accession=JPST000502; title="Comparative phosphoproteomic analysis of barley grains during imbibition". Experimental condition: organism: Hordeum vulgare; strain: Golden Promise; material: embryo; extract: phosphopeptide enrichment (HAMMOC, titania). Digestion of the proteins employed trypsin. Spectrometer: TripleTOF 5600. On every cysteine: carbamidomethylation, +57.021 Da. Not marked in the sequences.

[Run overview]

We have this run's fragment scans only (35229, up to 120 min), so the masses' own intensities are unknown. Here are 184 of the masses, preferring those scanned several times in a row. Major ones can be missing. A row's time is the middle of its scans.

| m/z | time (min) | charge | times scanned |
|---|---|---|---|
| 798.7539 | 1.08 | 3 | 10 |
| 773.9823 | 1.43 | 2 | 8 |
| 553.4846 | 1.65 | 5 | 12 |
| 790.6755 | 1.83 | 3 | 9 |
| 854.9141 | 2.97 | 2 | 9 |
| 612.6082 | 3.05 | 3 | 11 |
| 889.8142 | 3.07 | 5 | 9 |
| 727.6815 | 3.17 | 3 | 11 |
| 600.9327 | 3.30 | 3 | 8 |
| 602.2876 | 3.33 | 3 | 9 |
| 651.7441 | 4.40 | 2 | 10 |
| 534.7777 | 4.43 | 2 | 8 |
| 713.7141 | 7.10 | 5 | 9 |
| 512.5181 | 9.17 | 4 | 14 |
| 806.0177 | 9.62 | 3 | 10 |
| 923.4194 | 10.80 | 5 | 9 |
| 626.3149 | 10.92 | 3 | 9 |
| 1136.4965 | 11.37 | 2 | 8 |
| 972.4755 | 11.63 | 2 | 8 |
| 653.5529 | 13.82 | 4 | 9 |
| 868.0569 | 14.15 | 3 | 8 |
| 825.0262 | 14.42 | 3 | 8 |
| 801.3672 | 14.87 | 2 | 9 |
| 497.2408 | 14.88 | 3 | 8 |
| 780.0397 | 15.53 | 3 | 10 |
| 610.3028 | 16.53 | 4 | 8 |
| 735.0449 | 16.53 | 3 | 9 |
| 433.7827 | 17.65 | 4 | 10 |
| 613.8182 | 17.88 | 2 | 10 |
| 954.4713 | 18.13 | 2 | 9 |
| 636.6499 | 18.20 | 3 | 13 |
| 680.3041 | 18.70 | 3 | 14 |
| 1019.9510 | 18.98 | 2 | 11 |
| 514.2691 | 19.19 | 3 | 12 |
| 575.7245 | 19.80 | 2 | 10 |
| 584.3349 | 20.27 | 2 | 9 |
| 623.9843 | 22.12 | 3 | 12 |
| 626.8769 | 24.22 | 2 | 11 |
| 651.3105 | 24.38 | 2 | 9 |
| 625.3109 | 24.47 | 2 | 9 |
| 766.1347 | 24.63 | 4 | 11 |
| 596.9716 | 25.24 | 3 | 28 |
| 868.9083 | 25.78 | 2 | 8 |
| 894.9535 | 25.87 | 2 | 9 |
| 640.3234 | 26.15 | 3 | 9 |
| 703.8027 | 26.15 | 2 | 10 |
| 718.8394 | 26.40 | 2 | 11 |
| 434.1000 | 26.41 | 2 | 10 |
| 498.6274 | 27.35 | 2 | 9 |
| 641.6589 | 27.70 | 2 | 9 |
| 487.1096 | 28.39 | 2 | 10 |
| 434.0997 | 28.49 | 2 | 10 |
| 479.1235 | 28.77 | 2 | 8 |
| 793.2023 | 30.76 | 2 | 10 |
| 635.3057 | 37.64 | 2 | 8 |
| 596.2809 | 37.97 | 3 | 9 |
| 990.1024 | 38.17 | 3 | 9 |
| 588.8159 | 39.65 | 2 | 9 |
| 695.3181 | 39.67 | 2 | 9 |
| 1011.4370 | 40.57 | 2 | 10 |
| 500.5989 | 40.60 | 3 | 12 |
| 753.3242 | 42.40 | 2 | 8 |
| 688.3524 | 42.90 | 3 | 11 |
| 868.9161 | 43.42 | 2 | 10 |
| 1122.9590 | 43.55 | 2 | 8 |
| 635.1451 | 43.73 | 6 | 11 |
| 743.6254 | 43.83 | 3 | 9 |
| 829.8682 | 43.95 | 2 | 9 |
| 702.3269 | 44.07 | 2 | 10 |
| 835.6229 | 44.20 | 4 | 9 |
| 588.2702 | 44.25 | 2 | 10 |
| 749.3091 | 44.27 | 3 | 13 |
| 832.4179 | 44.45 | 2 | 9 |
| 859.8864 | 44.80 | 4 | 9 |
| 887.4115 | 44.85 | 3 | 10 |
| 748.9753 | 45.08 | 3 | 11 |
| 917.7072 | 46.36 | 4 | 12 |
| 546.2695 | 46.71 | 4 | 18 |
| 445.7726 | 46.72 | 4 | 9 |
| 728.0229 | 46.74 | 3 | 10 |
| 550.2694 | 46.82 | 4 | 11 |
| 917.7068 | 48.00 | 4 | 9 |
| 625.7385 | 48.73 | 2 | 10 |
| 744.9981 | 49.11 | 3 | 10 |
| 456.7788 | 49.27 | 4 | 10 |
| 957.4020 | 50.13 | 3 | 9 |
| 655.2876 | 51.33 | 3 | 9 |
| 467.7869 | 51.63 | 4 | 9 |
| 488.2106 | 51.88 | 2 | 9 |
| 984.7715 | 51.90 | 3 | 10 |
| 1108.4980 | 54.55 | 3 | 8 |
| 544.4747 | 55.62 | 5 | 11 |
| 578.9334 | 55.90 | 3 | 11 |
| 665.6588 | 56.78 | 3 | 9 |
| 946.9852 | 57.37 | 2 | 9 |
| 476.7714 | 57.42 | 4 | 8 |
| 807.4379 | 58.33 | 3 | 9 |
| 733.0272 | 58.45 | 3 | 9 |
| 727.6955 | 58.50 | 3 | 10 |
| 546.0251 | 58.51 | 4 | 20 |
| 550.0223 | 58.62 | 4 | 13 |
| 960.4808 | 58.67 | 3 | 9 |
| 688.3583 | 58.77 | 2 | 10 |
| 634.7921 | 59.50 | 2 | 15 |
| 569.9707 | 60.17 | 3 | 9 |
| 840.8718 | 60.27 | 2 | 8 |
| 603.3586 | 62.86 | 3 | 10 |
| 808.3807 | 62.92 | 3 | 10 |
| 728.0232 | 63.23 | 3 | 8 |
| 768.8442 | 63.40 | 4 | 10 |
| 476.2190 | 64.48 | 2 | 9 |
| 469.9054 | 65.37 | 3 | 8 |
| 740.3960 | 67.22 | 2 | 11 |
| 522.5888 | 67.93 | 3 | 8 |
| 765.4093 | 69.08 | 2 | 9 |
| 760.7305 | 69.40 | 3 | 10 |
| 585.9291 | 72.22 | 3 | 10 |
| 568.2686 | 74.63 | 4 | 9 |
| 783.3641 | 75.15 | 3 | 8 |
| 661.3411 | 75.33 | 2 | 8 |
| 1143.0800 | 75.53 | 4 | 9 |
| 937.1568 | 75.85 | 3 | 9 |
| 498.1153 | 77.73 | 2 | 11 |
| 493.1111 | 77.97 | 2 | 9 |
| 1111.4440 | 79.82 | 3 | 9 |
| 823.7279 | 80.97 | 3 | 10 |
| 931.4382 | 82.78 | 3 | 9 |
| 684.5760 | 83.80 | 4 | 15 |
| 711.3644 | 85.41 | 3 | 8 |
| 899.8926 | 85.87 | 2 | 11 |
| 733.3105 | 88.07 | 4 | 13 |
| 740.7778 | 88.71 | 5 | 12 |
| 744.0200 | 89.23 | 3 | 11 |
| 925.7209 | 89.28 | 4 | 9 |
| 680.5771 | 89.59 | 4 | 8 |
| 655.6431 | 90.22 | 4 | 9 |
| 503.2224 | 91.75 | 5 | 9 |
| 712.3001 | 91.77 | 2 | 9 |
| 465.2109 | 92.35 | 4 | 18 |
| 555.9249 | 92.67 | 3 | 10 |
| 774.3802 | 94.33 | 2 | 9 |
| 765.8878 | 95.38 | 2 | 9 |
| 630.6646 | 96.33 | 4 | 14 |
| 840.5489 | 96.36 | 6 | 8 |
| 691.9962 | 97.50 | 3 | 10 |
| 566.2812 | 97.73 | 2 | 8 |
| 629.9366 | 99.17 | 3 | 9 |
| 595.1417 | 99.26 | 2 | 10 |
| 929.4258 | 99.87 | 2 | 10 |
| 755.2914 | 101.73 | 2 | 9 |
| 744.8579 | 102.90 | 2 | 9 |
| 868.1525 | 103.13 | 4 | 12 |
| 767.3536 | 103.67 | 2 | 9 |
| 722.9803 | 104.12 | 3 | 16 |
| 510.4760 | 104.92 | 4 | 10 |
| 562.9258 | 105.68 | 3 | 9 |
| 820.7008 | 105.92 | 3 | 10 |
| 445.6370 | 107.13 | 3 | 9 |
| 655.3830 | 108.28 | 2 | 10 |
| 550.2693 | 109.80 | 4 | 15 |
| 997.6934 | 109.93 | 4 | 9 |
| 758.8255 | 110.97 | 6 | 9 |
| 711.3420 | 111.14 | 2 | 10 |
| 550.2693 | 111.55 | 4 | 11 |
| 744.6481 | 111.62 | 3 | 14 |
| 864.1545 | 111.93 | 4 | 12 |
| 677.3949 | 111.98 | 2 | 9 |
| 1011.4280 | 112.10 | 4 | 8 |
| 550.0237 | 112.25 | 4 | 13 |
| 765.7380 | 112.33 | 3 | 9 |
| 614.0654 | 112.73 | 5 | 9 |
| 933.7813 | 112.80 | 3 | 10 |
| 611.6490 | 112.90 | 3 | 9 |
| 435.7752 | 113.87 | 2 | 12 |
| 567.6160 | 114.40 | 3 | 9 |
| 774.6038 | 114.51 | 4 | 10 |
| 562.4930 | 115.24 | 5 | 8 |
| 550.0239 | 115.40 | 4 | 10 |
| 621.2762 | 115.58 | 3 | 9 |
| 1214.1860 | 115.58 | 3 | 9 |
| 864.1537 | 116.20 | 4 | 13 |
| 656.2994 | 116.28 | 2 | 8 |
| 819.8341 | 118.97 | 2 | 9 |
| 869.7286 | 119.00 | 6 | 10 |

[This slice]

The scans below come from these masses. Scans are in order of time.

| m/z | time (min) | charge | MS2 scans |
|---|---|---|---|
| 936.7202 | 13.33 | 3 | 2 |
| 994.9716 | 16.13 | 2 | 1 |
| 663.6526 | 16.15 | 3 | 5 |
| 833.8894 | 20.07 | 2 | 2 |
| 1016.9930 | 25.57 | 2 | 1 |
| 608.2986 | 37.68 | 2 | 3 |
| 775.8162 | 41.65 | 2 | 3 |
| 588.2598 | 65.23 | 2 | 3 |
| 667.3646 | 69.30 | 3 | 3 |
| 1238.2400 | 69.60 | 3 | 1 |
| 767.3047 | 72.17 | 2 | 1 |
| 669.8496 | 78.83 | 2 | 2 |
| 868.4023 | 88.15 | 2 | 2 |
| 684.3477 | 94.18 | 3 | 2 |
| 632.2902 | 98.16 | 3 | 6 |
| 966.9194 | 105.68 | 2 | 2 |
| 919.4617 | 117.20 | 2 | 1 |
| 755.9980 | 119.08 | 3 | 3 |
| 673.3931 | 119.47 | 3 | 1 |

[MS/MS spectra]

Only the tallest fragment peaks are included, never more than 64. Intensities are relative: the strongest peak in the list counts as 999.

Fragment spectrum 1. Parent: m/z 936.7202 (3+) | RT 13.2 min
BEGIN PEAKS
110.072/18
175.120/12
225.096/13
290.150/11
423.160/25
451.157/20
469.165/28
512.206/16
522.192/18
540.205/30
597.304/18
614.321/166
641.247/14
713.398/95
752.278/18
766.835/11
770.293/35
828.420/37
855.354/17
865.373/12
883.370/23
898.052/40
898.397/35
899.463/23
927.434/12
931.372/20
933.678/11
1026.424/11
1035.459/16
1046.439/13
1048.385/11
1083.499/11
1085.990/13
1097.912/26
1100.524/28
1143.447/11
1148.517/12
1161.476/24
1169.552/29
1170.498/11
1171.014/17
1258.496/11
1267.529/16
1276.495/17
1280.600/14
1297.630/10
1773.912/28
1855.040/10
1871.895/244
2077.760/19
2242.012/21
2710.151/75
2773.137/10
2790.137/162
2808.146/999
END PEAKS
Marked peaks:
| m/z | ion |
|---|---|
| 110.072 | H immonium |
| 175.120 | y1+ |
| 290.150 | y2+ |
| 451.157 | b4-H2O+ |
| 469.165 | b4+ |
| 512.206 | a5+ |
| 522.192 | b5-H2O+ |
| 540.205 | b5+ |
| 597.304 | y5-NH3+ |
| 614.321 | y5+ |
| 641.247 | b6+ |
| 713.398 | y6+ |
| 752.278 | b7-H2O+ |
| 766.835 | y13++ |
| 770.293 | b7+ |
| 828.420 | y7+ |
| 855.354 | y22+++ |
| 865.373 | b8-H2O+ |
| 883.370 | b8+ |
| 899.463 | y8+ |
| 1035.459 | y18-H3PO4++ |
| 1046.439 | b9+ |
| 1048.385 | b18++ |
| 1083.499 | y10-NH3+ |
| 1085.990 | y19-H3PO4++ |
| 1097.912 | b19++ |
| 1100.524 | y10+ |
| 1143.447 | b10-H2O+ |
| 1161.476 | b10+ |
| 1169.552 | y11-H3PO4+ |
| 1170.498 | y20++ |
| 1258.496 | b11-H2O+ |
| 1267.529 | y11+ |
| 1276.495 | b11+ |
| 1297.630 | y12-H3PO4+ |
| 2077.760 | b18-H2O+ |
| 2242.012 | y20-H3PO4+ |
| 2808.146 | precursor+ |
Possible identities: {"EDSHATEIYDDHQS[Phospho]NSADVPNLDR": "fairly confident, 85%", "EDSHATEIYDDHQSNS[Phospho]ADVPNLDR": "doubtful, 10%"}

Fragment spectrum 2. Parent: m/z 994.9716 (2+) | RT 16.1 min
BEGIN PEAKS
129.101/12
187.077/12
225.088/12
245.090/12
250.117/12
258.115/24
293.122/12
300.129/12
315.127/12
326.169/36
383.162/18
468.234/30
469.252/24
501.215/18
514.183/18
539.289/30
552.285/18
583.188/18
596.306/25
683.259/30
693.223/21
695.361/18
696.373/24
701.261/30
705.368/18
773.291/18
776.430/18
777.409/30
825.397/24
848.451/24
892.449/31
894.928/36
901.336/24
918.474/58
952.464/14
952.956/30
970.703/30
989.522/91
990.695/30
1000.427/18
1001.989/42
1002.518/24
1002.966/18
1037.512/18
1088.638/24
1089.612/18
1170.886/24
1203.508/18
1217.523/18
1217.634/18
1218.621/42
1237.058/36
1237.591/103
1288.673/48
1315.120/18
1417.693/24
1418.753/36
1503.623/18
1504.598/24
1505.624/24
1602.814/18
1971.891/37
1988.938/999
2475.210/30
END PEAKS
Marked peaks:
| m/z | ion |
|---|---|
| 129.101 | y1-H2O+ |
| 683.259 | b7-H2O+ |
| 701.261 | b7+ |
| 705.368 | y6+ |
| 901.336 | b9+ |
| 918.474 | y9+ |
| 989.522 | y10+ |
| 1000.427 | b10+ |
| 1217.634 | y12+ |
| 1288.673 | y13+ |
| 1417.693 | y14+ |
| 1602.814 | y16+ |
Possible identities: {"DAAEGQEAEVAAAATEEAKK": "fairly confident, 90%"}

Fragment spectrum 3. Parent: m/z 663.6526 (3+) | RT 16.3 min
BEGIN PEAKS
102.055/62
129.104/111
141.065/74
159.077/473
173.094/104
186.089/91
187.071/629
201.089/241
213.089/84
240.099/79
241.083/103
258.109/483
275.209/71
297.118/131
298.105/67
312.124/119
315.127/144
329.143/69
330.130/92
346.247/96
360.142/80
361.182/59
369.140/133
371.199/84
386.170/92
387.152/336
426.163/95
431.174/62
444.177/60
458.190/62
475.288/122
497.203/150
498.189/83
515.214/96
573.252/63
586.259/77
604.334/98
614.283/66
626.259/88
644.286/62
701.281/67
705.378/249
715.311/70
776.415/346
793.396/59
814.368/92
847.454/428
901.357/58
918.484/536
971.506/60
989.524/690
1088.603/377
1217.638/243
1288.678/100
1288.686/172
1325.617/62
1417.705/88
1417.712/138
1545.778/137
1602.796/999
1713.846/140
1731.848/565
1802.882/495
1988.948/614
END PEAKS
Same neutral mass as scan 2, in a different charge state and at about the same time. Recurring here: that scan's b9+, y6+, y9+, y10+, y12+, y13+, y14+ and y16+.
Marked peaks:
| m/z | ion |
|---|---|
| 102.055 | E immonium |
| 129.104 | y1-H2O+ |
| 159.077 | a2+ |
| 173.094 | internal-AT |
| 186.089 | internal-GQ |
| 187.071 | b2+ |
| 201.089 | internal-AE |
| 240.099 | b3-H2O+ |
| 258.109 | b3+ |
| 275.209 | y2+ |
| 330.130 | internal-EAE |
| 346.247 | y3+ |
| 360.142 | internal-TEE |
| 369.140 | b4-H2O+ |
| 386.170 | internal-AEGQ |
| 387.152 | b4+ |
| 426.163 | b5-H2O+ |
| 444.177 | b5+ |
| 458.190 | internal-QEAE |
| 475.288 | y4+ |
| 604.334 | y5+ |
| 701.281 | b7+ |
| 705.378 | y6+ |
| 776.415 | y7+ |
| 793.396 | y16-NH3++ |
| 847.454 | y8+ |
| 901.357 | b9+ |
| 918.484 | y9+ |
| 971.506 | y10-H2O+ |
| 989.524 | y10+ |
| 1088.603 | y11+ |
| 1217.638 | y12+ |
| 1288.678 | y13+ |
| 1417.712 | y14+ |
| 1545.778 | y15+ |
| 1602.796 | y16+ |
| 1713.846 | y17-H2O+ |
| 1731.848 | y17+ |
| 1802.882 | y18+ |
| 1988.948 | precursor+ |
Possible identities: {"DAAEGQEAEVAAAATEEAKK": "confident, 99%"}

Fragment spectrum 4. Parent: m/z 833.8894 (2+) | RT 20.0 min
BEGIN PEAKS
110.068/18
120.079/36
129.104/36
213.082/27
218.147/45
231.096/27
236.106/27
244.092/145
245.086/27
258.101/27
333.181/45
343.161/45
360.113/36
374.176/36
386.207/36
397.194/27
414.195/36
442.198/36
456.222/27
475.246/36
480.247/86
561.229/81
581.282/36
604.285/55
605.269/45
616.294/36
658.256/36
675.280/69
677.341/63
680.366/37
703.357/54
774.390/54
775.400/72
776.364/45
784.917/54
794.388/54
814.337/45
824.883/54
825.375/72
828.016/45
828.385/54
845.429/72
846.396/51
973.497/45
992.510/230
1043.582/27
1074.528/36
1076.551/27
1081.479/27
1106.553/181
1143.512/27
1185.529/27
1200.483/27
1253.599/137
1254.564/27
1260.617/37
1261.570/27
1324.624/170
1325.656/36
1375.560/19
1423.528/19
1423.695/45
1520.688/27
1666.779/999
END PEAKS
Marked peaks:
| m/z | ion |
|---|---|
| 129.104 | y1-H2O+ |
| 244.092 | b2+ |
| 343.161 | b3+ |
| 386.207 | a4+ |
| 414.195 | b4+ |
| 794.388 | y6+ |
| 824.883 | precursor-H2O++ |
| 825.375 | precursor-NH3++ |
| 1253.599 | y11+ |
| 1324.624 | y12+ |
| 1423.695 | y13+ |
| 1520.688 | b14+ |
| 1666.779 | precursor+ |
Possible identities: {"ENVAAMADAMSCRLK": "fairly confident, 90%"}

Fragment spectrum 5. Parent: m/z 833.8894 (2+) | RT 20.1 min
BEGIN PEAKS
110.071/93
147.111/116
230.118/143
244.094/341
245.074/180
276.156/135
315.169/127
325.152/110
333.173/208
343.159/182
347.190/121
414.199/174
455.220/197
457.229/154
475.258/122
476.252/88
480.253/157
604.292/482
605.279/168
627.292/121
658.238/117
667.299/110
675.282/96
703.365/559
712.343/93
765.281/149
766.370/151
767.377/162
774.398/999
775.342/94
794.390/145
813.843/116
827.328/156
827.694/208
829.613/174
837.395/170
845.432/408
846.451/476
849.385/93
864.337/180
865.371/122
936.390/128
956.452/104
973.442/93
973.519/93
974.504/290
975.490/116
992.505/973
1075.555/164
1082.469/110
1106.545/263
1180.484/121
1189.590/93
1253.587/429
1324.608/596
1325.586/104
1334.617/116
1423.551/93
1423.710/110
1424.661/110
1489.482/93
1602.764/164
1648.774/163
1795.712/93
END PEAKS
Same precursor as scan 4 and at about the same time. Recurring here: that scan's b2+, b3+, b4+, y6+, y11+, y12+ and y13+.
Marked peaks:
| m/z | ion |
|---|---|
| 147.111 | y1+ |
| 244.094 | b2+ |
| 315.169 | a3+ |
| 325.152 | b3-H2O+ |
| 343.159 | b3+ |
| 414.199 | b4+ |
| 627.292 | y11++ |
| 712.343 | y13++ |
| 794.390 | y6+ |
| 1253.587 | y11+ |
| 1324.608 | y12+ |
| 1423.710 | y13+ |
Possible identities: {"ENVAAMADAMSCRLK": "fairly confident, 90%"}

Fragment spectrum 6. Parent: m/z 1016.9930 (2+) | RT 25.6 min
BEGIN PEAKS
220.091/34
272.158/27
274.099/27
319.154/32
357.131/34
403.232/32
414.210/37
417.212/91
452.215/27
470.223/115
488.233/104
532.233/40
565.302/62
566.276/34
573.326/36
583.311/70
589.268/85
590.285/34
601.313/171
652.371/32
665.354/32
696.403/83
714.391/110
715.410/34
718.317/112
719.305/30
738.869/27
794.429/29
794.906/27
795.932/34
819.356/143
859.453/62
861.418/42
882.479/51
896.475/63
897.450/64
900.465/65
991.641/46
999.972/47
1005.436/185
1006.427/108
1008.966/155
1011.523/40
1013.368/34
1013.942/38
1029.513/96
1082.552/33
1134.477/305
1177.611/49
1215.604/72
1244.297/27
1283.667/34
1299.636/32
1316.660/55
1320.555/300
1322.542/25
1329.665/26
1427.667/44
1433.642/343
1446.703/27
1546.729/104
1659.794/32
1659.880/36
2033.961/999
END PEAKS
Marked peaks:
| m/z | ion |
|---|---|
| 470.223 | b5-NH3+ |
| 583.311 | b6-NH3+ |
| 589.268 | y5+ |
| 718.317 | y6+ |
| 819.356 | y7+ |
| 882.479 | b8-NH3+ |
| 1005.436 | y8+ |
| 1011.523 | b9-NH3+ |
| 1134.477 | y9+ |
| 1320.555 | y10+ |
| 1427.667 | b12-NH3+ |
| 1433.642 | y11+ |
| 1546.729 | y12+ |
| 1659.794 | y13+ |
Possible identities: {"NGTTLILWEWTEGDNQR": "confident, 99%"}

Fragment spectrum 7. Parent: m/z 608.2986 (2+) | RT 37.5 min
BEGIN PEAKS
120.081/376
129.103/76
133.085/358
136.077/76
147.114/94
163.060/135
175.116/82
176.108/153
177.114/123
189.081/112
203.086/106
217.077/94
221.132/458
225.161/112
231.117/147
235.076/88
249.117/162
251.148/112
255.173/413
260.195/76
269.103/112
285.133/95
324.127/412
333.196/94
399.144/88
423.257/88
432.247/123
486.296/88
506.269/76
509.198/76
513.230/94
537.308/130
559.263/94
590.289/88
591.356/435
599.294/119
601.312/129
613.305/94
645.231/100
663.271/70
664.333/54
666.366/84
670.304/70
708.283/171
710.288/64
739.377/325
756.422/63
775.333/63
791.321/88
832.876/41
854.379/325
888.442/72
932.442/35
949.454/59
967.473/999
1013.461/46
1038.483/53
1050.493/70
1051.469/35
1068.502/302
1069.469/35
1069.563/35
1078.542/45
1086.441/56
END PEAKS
Marked peaks:
| m/z | ion |
|---|---|
| 120.081 | F immonium |
| 129.103 | y1-H2O+ |
| 136.077 | Y immonium |
| 147.114 | y1+ |
| 221.132 | a2+ |
| 231.117 | b2-H2O+ |
| 249.117 | b2+ |
| 260.195 | y2+ |
| 423.257 | y3+ |
| 537.308 | y4+ |
| 599.294 | precursor-H2O++ |
| 775.333 | b7-H2O+ |
| 854.379 | y7+ |
| 949.454 | y8-H2O+ |
| 967.473 | y8+ |
| 1050.493 | y9-H2O+ |
| 1051.469 | b9-H2O+ |
| 1068.502 | y9+ |
| 1069.469 | b9+ |
Possible identities: {"FTLDSDNYIK": "confident, 99%"}

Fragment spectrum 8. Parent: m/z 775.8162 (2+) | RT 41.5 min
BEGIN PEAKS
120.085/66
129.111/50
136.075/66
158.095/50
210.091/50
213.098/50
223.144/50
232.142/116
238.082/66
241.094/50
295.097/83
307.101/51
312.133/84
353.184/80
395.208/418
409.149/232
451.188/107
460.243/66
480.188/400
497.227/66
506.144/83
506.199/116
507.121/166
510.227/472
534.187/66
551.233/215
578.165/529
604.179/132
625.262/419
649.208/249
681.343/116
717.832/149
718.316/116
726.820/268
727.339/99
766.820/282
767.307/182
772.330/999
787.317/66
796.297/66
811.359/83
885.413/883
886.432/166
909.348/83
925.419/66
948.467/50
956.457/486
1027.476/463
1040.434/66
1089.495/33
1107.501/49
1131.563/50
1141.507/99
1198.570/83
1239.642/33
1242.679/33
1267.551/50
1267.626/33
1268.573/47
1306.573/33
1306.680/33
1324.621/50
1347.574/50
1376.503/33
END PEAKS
Marked peaks:
| m/z | ion |
|---|---|
| 136.075 | Y immonium |
| 158.095 | a2+ |
| 232.142 | y2+ |
| 312.133 | b4-H3PO4+ |
| 395.208 | y3+ |
| 506.144 | b5-H2O+ |
| 507.121 | b5-NH3+ |
| 510.227 | y4+ |
| 578.165 | b6-NH3+ |
| 625.262 | y5+ |
| 649.208 | b7-NH3+ |
| 681.343 | b8-H3PO4+ |
| 726.820 | precursor-H3PO4++ |
| 766.820 | precursor-H2O++ |
| 767.307 | precursor-NH3++ |
| 772.330 | y6+ |
| 885.413 | y7+ |
| 909.348 | b9-NH3+ |
| 956.457 | y8+ |
| 1027.476 | y9+ |
| 1141.507 | y10+ |
| 1198.570 | y11+ |
| 1267.551 | y12-H3PO4+ |
| 1324.621 | y13-H3PO4+ |
| 1376.503 | b13+ |
Possible identities: {"QGS[Phospho]GNAALFDDYGR": "confident, 99%"}

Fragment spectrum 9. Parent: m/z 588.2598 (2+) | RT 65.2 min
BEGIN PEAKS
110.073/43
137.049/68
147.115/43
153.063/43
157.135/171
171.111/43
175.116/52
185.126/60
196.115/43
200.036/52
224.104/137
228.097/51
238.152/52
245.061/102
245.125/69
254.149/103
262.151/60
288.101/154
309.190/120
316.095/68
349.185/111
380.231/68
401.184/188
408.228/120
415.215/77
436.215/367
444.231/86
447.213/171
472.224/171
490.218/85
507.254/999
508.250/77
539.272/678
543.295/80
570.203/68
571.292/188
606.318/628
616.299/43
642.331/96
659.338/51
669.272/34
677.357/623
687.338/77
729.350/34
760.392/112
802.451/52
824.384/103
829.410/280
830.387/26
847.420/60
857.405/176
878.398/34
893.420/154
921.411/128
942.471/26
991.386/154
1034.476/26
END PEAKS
Marked peaks:
| m/z | ion |
|---|---|
| 157.135 | a2+ |
| 171.111 | internal-AV |
| 175.116 | y1+ |
| 185.126 | b2+ |
| 245.125 | y2-NH3+ |
| 254.149 | b3-H3PO4+ |
| 262.151 | y2+ |
| 349.185 | y3+ |
| 401.184 | b4-H3PO4+ |
| 436.215 | y4+ |
| 447.213 | y9-H3PO4++ |
| 472.224 | b5-H3PO4+ |
| 490.218 | y5-NH3+ |
| 507.254 | y5+ |
| 539.272 | precursor-H3PO4++ |
| 570.203 | b5+ |
| 571.292 | b6-H3PO4+ |
| 606.318 | y6+ |
| 642.331 | b7-H3PO4+ |
| 659.338 | y7-H2O+ |
| 669.272 | b6+ |
| 677.357 | y7+ |
| 729.350 | b8-H3PO4+ |
| 760.392 | y8-CH4SO+ |
| 824.384 | y8+ |
| 893.420 | y9-H3PO4+ |
| 991.386 | y9+ |
Possible identities: {"AIS[Phospho]M[Oxidation]AVASSSR": "confident, 99%"}

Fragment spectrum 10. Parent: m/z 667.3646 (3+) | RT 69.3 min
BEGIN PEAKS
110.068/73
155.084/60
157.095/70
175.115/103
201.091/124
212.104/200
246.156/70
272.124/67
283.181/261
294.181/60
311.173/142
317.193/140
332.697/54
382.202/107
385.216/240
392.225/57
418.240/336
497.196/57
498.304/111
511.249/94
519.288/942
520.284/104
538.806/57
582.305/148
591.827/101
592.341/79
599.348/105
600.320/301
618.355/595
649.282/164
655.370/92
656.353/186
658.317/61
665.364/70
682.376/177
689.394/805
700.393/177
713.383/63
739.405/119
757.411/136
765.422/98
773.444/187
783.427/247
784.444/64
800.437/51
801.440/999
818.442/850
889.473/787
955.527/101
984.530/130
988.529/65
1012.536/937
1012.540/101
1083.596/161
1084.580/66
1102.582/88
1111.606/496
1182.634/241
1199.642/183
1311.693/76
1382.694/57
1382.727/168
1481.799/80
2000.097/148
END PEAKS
Marked peaks:
| m/z | ion |
|---|---|
| 212.104 | internal-PGG |
| 246.156 | y2+ |
| 272.124 | internal-AEA |
| 311.173 | internal-PGGV |
| 317.193 | y3+ |
| 385.216 | b3+ |
| 392.225 | b7-H2O++ |
| 418.240 | y4+ |
| 498.304 | b4+ |
| 511.249 | internal-PGGVAE |
| 519.288 | y5+ |
| 591.827 | b12++ |
| 599.348 | b5+ |
| 600.320 | y13++ |
| 618.355 | y6+ |
| 656.353 | b13++ |
| 682.376 | b6-H2O+ |
| 689.394 | y7+ |
| 700.393 | b6+ |
| 783.427 | b7-H2O+ |
| 800.437 | y8-H2O+ |
| 801.440 | b7+ |
| 818.442 | y8+ |
| 889.473 | y9+ |
| 955.527 | b9+ |
| 988.529 | y10+ |
| 1012.540 | b10+ |
| 1084.580 | y12-H2O+ |
| 1102.582 | y12+ |
| 1111.606 | b11+ |
| 1182.634 | b12+ |
| 1199.642 | y13+ |
| 1311.693 | b13+ |
| 1382.727 | b14+ |
| 1481.799 | b15+ |
Possible identities: {"RLDLTTTPGGVAEAVTTAAR": "confident, 99%"}

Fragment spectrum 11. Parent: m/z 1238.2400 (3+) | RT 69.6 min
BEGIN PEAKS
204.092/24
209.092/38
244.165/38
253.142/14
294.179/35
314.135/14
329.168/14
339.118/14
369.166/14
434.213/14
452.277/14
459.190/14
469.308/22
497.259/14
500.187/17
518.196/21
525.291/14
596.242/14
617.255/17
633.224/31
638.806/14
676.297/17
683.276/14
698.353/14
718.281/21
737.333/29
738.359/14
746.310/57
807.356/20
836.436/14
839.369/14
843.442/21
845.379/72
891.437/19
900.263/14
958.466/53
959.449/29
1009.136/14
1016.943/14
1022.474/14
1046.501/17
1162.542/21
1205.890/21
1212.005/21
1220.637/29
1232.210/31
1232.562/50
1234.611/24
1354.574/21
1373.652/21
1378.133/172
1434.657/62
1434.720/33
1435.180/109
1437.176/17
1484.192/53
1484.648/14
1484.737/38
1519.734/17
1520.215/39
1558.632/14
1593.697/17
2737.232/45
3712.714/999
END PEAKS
Marked peaks:
| m/z | ion |
|---|---|
| 244.165 | y2+ |
| 469.308 | y4+ |
| 638.806 | y11++ |
| 746.310 | b7+ |
| 836.436 | y7+ |
| 845.379 | b8+ |
| 958.466 | b9+ |
| 1162.542 | y10-NH3+ |
| 1232.562 | precursor-NH3+++ |
| 1378.133 | y25++ |
| 1434.657 | y26++ |
| 1484.192 | y27++ |
| 1519.734 | y28++ |
| 2737.232 | y25-H2O+ |
Possible identities: {"LDSACQAVLPDFSASSNIENSTEPNQTVST[Phospho]PKPK": "tentative, 40%", "LDSACQAVLPDFSASSNIENSTEPNQTVS[Phospho]TPKPK": "doubtful, 15%"}

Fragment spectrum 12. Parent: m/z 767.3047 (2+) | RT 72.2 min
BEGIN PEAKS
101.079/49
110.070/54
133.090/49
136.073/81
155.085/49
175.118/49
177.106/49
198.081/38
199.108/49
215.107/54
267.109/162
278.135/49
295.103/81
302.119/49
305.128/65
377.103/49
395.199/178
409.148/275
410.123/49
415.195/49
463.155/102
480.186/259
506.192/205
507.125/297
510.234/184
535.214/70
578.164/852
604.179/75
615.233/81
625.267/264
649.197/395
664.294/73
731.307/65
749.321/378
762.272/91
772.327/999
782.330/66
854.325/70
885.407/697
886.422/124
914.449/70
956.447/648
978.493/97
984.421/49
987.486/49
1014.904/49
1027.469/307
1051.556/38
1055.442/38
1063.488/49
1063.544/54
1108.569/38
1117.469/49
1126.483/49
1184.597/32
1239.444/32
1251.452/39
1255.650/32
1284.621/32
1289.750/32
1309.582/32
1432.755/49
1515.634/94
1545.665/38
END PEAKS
Relative to scan 8, the neutral mass is about 17.02 Da lighter. The peaks in common include scan 8's y3+, y4+, y5+, y6+, y7+, y8+ and y9+.
Marked peaks:
| m/z | ion |
|---|---|
| 136.073 | Y immonium |
| 175.118 | y1+ |
| 295.103 | b4-H3PO4+ |
| 395.199 | y3+ |
| 409.148 | b5-H3PO4+ |
| 480.186 | b6-H3PO4+ |
| 507.125 | b5+ |
| 510.234 | y4+ |
| 578.164 | b6+ |
| 625.267 | y5+ |
| 649.197 | b7+ |
| 664.294 | b8-H3PO4+ |
| 762.272 | b8+ |
| 772.327 | y6+ |
| 885.407 | y7+ |
| 956.447 | y8+ |
| 1027.469 | y9+ |
Possible identities: {"[Gln->pyro-Glu]-QGS[Phospho]GNAALFDDYGR": "confident, 99%"}

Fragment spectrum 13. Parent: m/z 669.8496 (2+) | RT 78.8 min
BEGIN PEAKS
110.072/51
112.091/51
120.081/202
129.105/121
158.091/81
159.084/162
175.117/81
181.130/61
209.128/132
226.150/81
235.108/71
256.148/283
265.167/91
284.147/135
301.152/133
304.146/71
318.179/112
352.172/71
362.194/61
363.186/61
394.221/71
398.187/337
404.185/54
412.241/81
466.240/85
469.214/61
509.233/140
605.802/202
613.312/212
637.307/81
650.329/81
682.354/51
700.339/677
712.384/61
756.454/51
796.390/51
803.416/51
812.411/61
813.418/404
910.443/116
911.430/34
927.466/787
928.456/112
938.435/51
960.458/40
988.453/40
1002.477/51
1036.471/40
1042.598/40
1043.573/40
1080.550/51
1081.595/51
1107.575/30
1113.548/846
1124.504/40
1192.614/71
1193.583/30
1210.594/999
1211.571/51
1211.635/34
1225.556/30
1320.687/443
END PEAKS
Marked peaks:
| m/z | ion |
|---|---|
| 120.081 | F immonium |
| 158.091 | y1-NH3+ |
| 175.117 | y1+ |
| 209.128 | b2-NH3+ |
| 235.108 | internal-SF |
| 394.221 | b3-H2O+ |
| 412.241 | b3+ |
| 466.240 | y4+ |
| 605.802 | y10++ |
| 613.312 | y5+ |
| 700.339 | y6+ |
| 796.390 | y7-NH3+ |
| 813.418 | y7+ |
| 910.443 | y8-NH3+ |
| 927.466 | y8+ |
| 1107.575 | b9+ |
| 1113.548 | y9+ |
| 1193.583 | y10-NH3+ |
| 1210.594 | y10+ |
Possible identities: {"KPWNLSFSFGR": "confident, 99%"}

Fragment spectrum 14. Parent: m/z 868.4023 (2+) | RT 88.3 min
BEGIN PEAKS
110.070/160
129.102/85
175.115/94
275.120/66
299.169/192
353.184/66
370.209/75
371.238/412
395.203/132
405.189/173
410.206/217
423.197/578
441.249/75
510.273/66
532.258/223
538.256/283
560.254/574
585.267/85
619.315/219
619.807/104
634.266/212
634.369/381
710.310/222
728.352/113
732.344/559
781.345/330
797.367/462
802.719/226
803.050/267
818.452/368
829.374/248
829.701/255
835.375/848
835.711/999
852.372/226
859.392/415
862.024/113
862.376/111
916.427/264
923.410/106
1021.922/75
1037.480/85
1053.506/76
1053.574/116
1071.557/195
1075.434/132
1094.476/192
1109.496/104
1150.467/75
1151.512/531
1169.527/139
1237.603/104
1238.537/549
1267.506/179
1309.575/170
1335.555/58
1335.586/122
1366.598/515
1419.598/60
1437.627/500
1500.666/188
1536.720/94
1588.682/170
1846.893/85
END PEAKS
Marked peaks:
| m/z | ion |
|---|---|
| 299.169 | b3+ |
| 353.184 | b4-NH3+ |
| 370.209 | b4+ |
| 410.206 | b5-NH3+ |
| 538.256 | y4+ |
| 710.310 | y6+ |
| 781.345 | y7+ |
| 852.372 | y8+ |
| 859.392 | precursor-H2O++ |
| 923.410 | y9+ |
| 1037.480 | y10+ |
| 1094.476 | y11+ |
| 1151.512 | y12+ |
| 1238.537 | y13+ |
| 1309.575 | y14+ |
| 1366.598 | y15+ |
| 1419.598 | y16-H2O+ |
| 1437.627 | y16+ |
| 1536.720 | y17+ |
Possible identities: {"QAVAGASGGNAAAGDSFER": "confident, 99%"}

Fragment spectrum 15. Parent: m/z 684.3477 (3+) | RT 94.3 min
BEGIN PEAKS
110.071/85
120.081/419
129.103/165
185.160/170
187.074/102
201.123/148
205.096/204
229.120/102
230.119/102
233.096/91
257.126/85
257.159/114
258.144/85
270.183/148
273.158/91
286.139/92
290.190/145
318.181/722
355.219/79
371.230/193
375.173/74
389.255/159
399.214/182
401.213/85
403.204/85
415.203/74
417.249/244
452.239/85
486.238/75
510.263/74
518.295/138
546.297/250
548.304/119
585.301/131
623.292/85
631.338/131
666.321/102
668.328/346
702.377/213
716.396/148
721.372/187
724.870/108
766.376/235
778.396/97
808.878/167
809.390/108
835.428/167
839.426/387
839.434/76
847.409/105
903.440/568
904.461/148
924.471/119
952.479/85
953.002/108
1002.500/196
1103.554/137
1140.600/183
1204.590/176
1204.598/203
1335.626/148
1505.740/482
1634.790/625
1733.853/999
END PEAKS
Marked peaks:
| m/z | ion |
|---|---|
| 110.071 | H immonium |
| 120.081 | F immonium |
| 129.103 | y1-H2O+ |
| 201.123 | internal-TV |
| 205.096 | b2+ |
| 229.120 | internal-VE |
| 233.096 | internal-MT |
| 257.159 | y2-H2O+ |
| 258.144 | y2-NH3+ |
| 270.183 | internal-GIV |
| 286.139 | internal-VEG |
| 290.190 | a3+ |
| 318.181 | b3+ |
| 375.173 | y7-NH3++ |
| 389.255 | a4+ |
| 417.249 | b4+ |
| 518.295 | a5+ |
| 546.297 | b5+ |
| 548.304 | y5+ |
| 585.301 | b6-H2O+ |
| 631.338 | y6-CH4SO+ |
| 668.328 | y12++ |
| 702.377 | y7-CH4SO+ |
| 716.396 | b7+ |
| 724.870 | y13++ |
| 766.376 | y7+ |
| 808.878 | y15-H2O++ |
| 809.390 | y15-NH3++ |
| 839.434 | y8-CH4SO+ |
| 903.440 | y8+ |
| 952.479 | y18++ |
| 1002.500 | y9+ |
| 1103.554 | y10+ |
| 1140.600 | y11-CH4SO+ |
| 1204.598 | y11+ |
| 1335.626 | y12+ |
| 1505.740 | y14+ |
| 1634.790 | y15+ |
| 1733.853 | y16+ |
Possible identities: {"FGIVEGLMTTVHAM[Oxidation]TATQK": "confident, 99%"}

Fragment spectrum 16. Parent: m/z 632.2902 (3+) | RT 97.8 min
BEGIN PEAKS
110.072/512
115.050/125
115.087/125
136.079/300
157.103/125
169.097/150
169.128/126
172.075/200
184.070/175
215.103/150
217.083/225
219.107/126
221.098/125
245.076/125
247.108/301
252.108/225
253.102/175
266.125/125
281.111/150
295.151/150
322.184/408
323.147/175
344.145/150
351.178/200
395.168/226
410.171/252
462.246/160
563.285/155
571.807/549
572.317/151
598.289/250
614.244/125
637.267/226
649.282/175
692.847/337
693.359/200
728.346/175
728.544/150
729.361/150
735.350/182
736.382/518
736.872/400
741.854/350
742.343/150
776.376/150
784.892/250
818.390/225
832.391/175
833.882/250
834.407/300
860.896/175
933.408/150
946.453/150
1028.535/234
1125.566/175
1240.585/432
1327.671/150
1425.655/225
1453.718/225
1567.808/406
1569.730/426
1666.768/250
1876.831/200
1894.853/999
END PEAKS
Marked peaks:
| m/z | ion |
|---|---|
| 115.050 | b2+ |
| 172.075 | b3+ |
| 322.184 | y2+ |
| 323.147 | y4++ |
| 395.168 | b6-H2O+ |
| 571.807 | y10-H3PO4++ |
| 637.267 | b9-H2O+ |
| 692.847 | y13-H3PO4++ |
| 736.382 | y14-H3PO4++ |
| 741.854 | y13++ |
| 784.892 | y15-H3PO4++ |
| 833.882 | y15++ |
| 933.408 | y7+ |
| 1240.585 | y10+ |
| 1327.671 | y12-H3PO4+ |
| 1425.655 | y12+ |
| 1569.730 | y14+ |
| 1666.768 | y15+ |
| 1894.853 | precursor+ |
Possible identities: {"GGGGPSGGQPPLSSNRS[Phospho]FR": "leaning, 70%", "GGGGPSGGQPPLS[Phospho]SNRSFR": "doubtful, 15%", "GGGGPSGGQPPLSS[Phospho]NRSFR": "doubtful, 15%"}

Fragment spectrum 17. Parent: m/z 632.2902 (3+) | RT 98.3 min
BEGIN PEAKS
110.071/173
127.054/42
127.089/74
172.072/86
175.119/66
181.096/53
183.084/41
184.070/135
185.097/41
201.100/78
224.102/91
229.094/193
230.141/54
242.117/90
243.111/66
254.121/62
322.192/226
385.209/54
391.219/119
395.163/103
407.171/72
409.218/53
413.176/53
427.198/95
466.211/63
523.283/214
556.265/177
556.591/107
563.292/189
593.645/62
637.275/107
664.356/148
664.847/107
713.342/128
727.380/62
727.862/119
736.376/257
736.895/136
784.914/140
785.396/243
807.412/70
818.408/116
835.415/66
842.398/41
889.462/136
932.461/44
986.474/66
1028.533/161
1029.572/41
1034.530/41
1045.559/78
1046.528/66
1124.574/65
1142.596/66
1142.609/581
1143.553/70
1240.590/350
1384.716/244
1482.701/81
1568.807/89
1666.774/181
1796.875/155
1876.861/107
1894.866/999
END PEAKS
Marked peaks:
| m/z | ion |
|---|---|
| 172.072 | b3+ |
| 175.119 | y1+ |
| 201.100 | a4+ |
| 224.102 | internal-GPS-H2O |
| 229.094 | b4+ |
| 242.117 | internal-GPS |
| 243.111 | internal-GGQ |
| 322.192 | y2+ |
| 395.163 | b6-H2O+ |
| 409.218 | y3+ |
| 413.176 | b6+ |
| 427.198 | internal-PSGGQ |
| 523.283 | y9-H3PO4++ |
| 637.275 | b9-H2O+ |
| 664.356 | y12-H3PO4++ |
| 713.342 | y12++ |
| 736.376 | y14-H3PO4++ |
| 784.914 | y15-H3PO4++ |
| 835.415 | y7-H3PO4+ |
| 1045.559 | y9-H3PO4+ |
| 1142.609 | y10-H3PO4+ |
| 1143.553 | y9+ |
| 1240.590 | y10+ |
| 1384.716 | y13-H3PO4+ |
| 1482.701 | y13+ |
| 1568.807 | y15-H3PO4+ |
| 1666.774 | y15+ |
| 1894.866 | precursor+ |
Possible identities: {"GGGGPSGGQPPLSS[Phospho]NRSFR": "tentative, 45%", "GGGGPSGGQPPLS[Phospho]SNRSFR": "tentative, 40%", "GGGGPSGGQPPLSSNRS[Phospho]FR": "doubtful, 15%"}

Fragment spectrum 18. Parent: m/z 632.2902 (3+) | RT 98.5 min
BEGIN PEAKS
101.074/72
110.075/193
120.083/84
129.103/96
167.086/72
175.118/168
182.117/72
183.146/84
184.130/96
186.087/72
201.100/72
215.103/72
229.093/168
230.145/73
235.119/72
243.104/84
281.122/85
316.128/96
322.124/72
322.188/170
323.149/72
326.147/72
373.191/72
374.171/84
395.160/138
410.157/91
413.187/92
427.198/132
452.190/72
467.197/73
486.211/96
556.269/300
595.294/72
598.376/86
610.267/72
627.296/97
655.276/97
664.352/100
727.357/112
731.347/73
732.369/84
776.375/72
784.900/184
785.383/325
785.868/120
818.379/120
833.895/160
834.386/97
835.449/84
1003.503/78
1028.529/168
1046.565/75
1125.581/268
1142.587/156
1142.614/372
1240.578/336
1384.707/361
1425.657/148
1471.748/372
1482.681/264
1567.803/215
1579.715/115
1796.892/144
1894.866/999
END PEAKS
Marked peaks:
| m/z | ion |
|---|---|
| 120.083 | F immonium |
| 175.118 | y1+ |
| 201.100 | a4+ |
| 229.093 | b4+ |
| 322.188 | y2+ |
| 323.149 | y4++ |
| 326.147 | b5+ |
| 395.160 | b6-H2O+ |
| 452.190 | b7-H2O+ |
| 467.197 | y7++ |
| 655.276 | b9+ |
| 664.352 | y12-H3PO4++ |
| 784.900 | y15-H3PO4++ |
| 833.895 | y15++ |
| 1142.614 | y10-H3PO4+ |
| 1240.578 | y10+ |
| 1384.707 | y13-H3PO4+ |
| 1425.657 | y12+ |
| 1471.748 | y14-H3PO4+ |
| 1482.681 | y13+ |
Possible identities: {"GGGGPSGGQPPLSSNRS[Phospho]FR": "tentative, 50%", "GGGGPSGGQPPLS[Phospho]SNRSFR": "doubtful, 25%", "GGGGPSGGQPPLSS[Phospho]NRSFR": "doubtful, 25%"}

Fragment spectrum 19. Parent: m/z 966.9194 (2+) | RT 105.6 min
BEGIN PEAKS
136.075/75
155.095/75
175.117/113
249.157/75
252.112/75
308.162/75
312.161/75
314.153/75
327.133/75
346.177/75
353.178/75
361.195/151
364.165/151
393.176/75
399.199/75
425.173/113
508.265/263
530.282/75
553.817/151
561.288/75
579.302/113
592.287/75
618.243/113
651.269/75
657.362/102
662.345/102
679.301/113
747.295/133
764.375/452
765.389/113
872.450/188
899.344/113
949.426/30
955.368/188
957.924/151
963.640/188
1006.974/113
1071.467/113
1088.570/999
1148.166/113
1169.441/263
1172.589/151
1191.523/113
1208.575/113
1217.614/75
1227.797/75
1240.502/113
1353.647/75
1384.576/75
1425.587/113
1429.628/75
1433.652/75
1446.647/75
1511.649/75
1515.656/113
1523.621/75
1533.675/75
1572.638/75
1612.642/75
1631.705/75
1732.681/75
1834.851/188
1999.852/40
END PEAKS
Marked peaks:
| m/z | ion |
|---|---|
| 175.117 | y1+ |
| 361.195 | y2+ |
| 508.265 | y3+ |
| 561.288 | y4-H2O+ |
| 579.302 | y4+ |
| 747.295 | b7-H3PO4+ |
| 764.375 | y6+ |
| 957.924 | precursor-H2O++ |
| 1071.467 | b10-H3PO4+ |
| 1088.570 | y9+ |
| 1169.441 | b10+ |
| 1217.614 | y10+ |
| 1240.502 | b11+ |
| 1425.587 | b13+ |
| 1446.647 | y12-H3PO4+ |
| 1533.675 | y13-H3PO4+ |
| 1572.638 | b14+ |
| 1732.681 | y14+ |
Possible identities: {"LSTSCS[Phospho]EPNIANAFWR": "leaning, 70%", "LSTS[Phospho]CSEPNIANAFWR": "doubtful, 25%"}

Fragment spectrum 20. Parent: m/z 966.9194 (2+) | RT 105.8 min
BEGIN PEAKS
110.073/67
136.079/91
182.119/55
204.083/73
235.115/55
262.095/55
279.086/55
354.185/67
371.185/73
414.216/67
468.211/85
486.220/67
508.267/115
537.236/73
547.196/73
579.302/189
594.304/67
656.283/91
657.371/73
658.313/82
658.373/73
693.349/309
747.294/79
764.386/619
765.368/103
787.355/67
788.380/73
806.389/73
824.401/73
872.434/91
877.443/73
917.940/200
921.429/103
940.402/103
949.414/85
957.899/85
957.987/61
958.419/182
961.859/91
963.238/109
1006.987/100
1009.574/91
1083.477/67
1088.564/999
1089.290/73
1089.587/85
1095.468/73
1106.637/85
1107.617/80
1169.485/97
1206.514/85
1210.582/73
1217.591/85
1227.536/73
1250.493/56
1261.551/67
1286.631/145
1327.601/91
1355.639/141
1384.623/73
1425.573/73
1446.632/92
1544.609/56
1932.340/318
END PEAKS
Marked peaks:
| m/z | ion |
|---|---|
| 508.267 | y3+ |
| 579.302 | y4+ |
| 693.349 | y5+ |
| 747.294 | b7-H3PO4+ |
| 764.386 | y6+ |
| 917.940 | precursor-H3PO4++ |
| 958.419 | precursor-NH3++ |
| 1088.564 | y9+ |
| 1217.591 | y10+ |
| 1286.631 | y11-H3PO4+ |
| 1327.601 | b13-H3PO4+ |
| 1384.623 | y11+ |
| 1425.573 | b13+ |
Possible identities: {"LSTSCS[Phospho]EPNIANAFWR": "fairly confident, 95%"}

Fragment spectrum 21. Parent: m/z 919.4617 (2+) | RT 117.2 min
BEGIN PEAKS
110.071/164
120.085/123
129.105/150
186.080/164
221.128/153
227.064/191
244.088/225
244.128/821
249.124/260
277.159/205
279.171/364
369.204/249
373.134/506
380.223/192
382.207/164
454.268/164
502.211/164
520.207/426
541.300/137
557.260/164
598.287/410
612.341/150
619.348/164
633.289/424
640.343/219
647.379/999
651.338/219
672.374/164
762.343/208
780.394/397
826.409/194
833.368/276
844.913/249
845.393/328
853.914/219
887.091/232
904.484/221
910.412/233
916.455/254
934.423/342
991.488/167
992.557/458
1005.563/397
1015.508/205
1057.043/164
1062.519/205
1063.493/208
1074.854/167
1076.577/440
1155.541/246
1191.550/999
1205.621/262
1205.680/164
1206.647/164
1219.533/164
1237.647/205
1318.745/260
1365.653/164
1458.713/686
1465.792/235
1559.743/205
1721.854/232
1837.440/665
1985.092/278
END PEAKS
Marked peaks:
| m/z | ion |
|---|---|
| 221.128 | internal-TF-CO |
| 227.064 | b2-NH3+ |
| 249.124 | internal-TF |
| 279.171 | y2+ |
| 373.134 | b3+ |
| 380.223 | y3+ |
| 520.207 | b4+ |
| 633.289 | b5+ |
| 647.379 | y6+ |
| 762.343 | b6+ |
| 780.394 | b14++ |
| 833.368 | b7+ |
| 844.913 | b15-H2O++ |
| 845.393 | b15-NH3++ |
| 853.914 | b15++ |
| 934.423 | b8+ |
| 1005.563 | y9+ |
| 1062.519 | b9+ |
| 1191.550 | b10+ |
| 1205.621 | y11+ |
| 1318.745 | y12+ |
| 1458.713 | b13+ |
| 1465.792 | y13+ |
| 1559.743 | b14+ |
Possible identities: {"DQEFIEATKEPGITFL": "confident, 99%"}

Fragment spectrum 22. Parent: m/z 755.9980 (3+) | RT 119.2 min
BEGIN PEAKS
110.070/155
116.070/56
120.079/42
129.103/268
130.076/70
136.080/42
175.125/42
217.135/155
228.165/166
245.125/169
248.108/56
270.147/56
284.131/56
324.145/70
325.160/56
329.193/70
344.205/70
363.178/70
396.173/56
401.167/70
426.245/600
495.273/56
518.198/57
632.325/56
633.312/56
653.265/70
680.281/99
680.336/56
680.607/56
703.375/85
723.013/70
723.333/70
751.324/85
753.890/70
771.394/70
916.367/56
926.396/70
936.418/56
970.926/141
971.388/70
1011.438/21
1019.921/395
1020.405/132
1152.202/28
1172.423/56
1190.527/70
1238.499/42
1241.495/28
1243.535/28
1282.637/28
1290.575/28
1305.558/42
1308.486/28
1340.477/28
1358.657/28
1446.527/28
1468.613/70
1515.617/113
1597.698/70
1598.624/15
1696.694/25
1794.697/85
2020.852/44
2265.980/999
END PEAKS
Marked peaks:
| m/z | ion |
|---|---|
| 110.070 | H immonium |
| 120.079 | F immonium |
| 329.193 | y3+ |
| 426.245 | y4+ |
| 495.273 | y5-H3PO4+ |
| 632.325 | y6-H3PO4+ |
| 680.281 | y17+++ |
| 723.333 | precursor-H3PO4+++ |
| 916.367 | y8+ |
| 970.926 | y17-H3PO4++ |
| 971.388 | y16++ |
| 1019.921 | y17++ |
| 1190.527 | y11-H3PO4+ |
| 1305.558 | y12-H3PO4+ |
| 1468.613 | y13-H3PO4+ |
| 1794.697 | y15+ |
| 2265.980 | precursor+ |
Possible identities: {"VKPFVEYDNEEDAHS[Phospho]PPGR": "confident, 99%"}

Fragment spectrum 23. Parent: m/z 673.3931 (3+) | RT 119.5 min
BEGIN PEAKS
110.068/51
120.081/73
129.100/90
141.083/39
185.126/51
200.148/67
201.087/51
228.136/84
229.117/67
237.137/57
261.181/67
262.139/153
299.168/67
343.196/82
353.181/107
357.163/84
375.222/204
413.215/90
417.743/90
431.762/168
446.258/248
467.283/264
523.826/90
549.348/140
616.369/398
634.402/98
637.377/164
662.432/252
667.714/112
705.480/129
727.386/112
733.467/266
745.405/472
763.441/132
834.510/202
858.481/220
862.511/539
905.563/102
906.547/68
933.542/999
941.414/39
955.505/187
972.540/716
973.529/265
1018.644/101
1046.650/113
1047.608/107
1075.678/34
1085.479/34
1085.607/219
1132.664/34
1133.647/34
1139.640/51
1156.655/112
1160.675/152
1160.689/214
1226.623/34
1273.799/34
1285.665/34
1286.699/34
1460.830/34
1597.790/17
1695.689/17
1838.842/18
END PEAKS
Marked peaks:
| m/z | ion |
|---|---|
| 129.100 | y1-H2O+ |
| 185.126 | internal-LA |
| 201.087 | internal-AE |
| 229.117 | internal-LD |
| 262.139 | y2+ |
| 299.168 | internal-AIN |
| 375.222 | y3+ |
| 431.762 | b8++ |
| 446.258 | y4+ |
| 467.283 | b9++ |
| 523.826 | b10++ |
| 549.348 | b5+ |
| 616.369 | y6+ |
| 634.402 | internal-PRPVLA |
| 637.377 | b12++ |
| 662.432 | b6+ |
| 667.714 | precursor-NH3+++ |
| 727.386 | y7-H2O+ |
| 733.467 | b7+ |
| 745.405 | y7+ |
| 858.481 | y8+ |
| 862.511 | b8+ |
| 933.542 | b9+ |
| 955.505 | y9-NH3+ |
| 972.540 | y9+ |
| 1046.650 | b10+ |
| 1085.607 | y10+ |
| 1139.640 | y11-NH3+ |
| 1156.655 | y11+ |
| 1160.675 | b11+ |
Possible identities: {"VPRPVLAEAINIEGLALDK": "confident, 99%"}

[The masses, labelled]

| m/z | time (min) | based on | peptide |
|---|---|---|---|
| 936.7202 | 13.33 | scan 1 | EDSHATEIYDDHQS[Phospho]NSADVPNLDR (site uncertain) |
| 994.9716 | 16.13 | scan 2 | DAAEGQEAEVAAAATEEAKK |
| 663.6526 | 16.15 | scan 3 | DAAEGQEAEVAAAATEEAKK |
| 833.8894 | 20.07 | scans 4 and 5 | ENVAAMADAMSCRLK |
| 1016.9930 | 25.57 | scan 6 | NGTTLILWEWTEGDNQR |
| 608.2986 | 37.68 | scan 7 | FTLDSDNYIK |
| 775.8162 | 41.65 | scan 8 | QGS[Phospho]GNAALFDDYGR |
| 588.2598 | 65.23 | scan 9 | AIS[Phospho]M[Oxidation]AVASSSR |
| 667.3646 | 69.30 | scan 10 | RLDLTTTPGGVAEAVTTAAR |
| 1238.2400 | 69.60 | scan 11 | LDSACQAVLPDFSASSNIENSTEPNQTVST[Phospho]PKPK (only a guess) |
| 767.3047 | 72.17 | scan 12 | [Gln->pyro-Glu]-QGS[Phospho]GNAALFDDYGR |
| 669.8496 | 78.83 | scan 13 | KPWNLSFSFGR |
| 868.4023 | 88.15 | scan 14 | QAVAGASGGNAAAGDSFER |
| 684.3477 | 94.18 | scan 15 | FGIVEGLMTTVHAM[Oxidation]TATQK |
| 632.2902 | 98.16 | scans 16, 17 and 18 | GGGGPSGGQPPLSSNRS[Phospho]FR (site uncertain) |
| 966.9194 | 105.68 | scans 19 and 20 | LSTSCS[Phospho]EPNIANAFWR |
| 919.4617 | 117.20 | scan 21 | DQEFIEATKEPGITFL |
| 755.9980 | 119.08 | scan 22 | VKPFVEYDNEEDAHS[Phospho]PPGR |
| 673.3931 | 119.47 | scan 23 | VPRPVLAEAINIEGLALDK |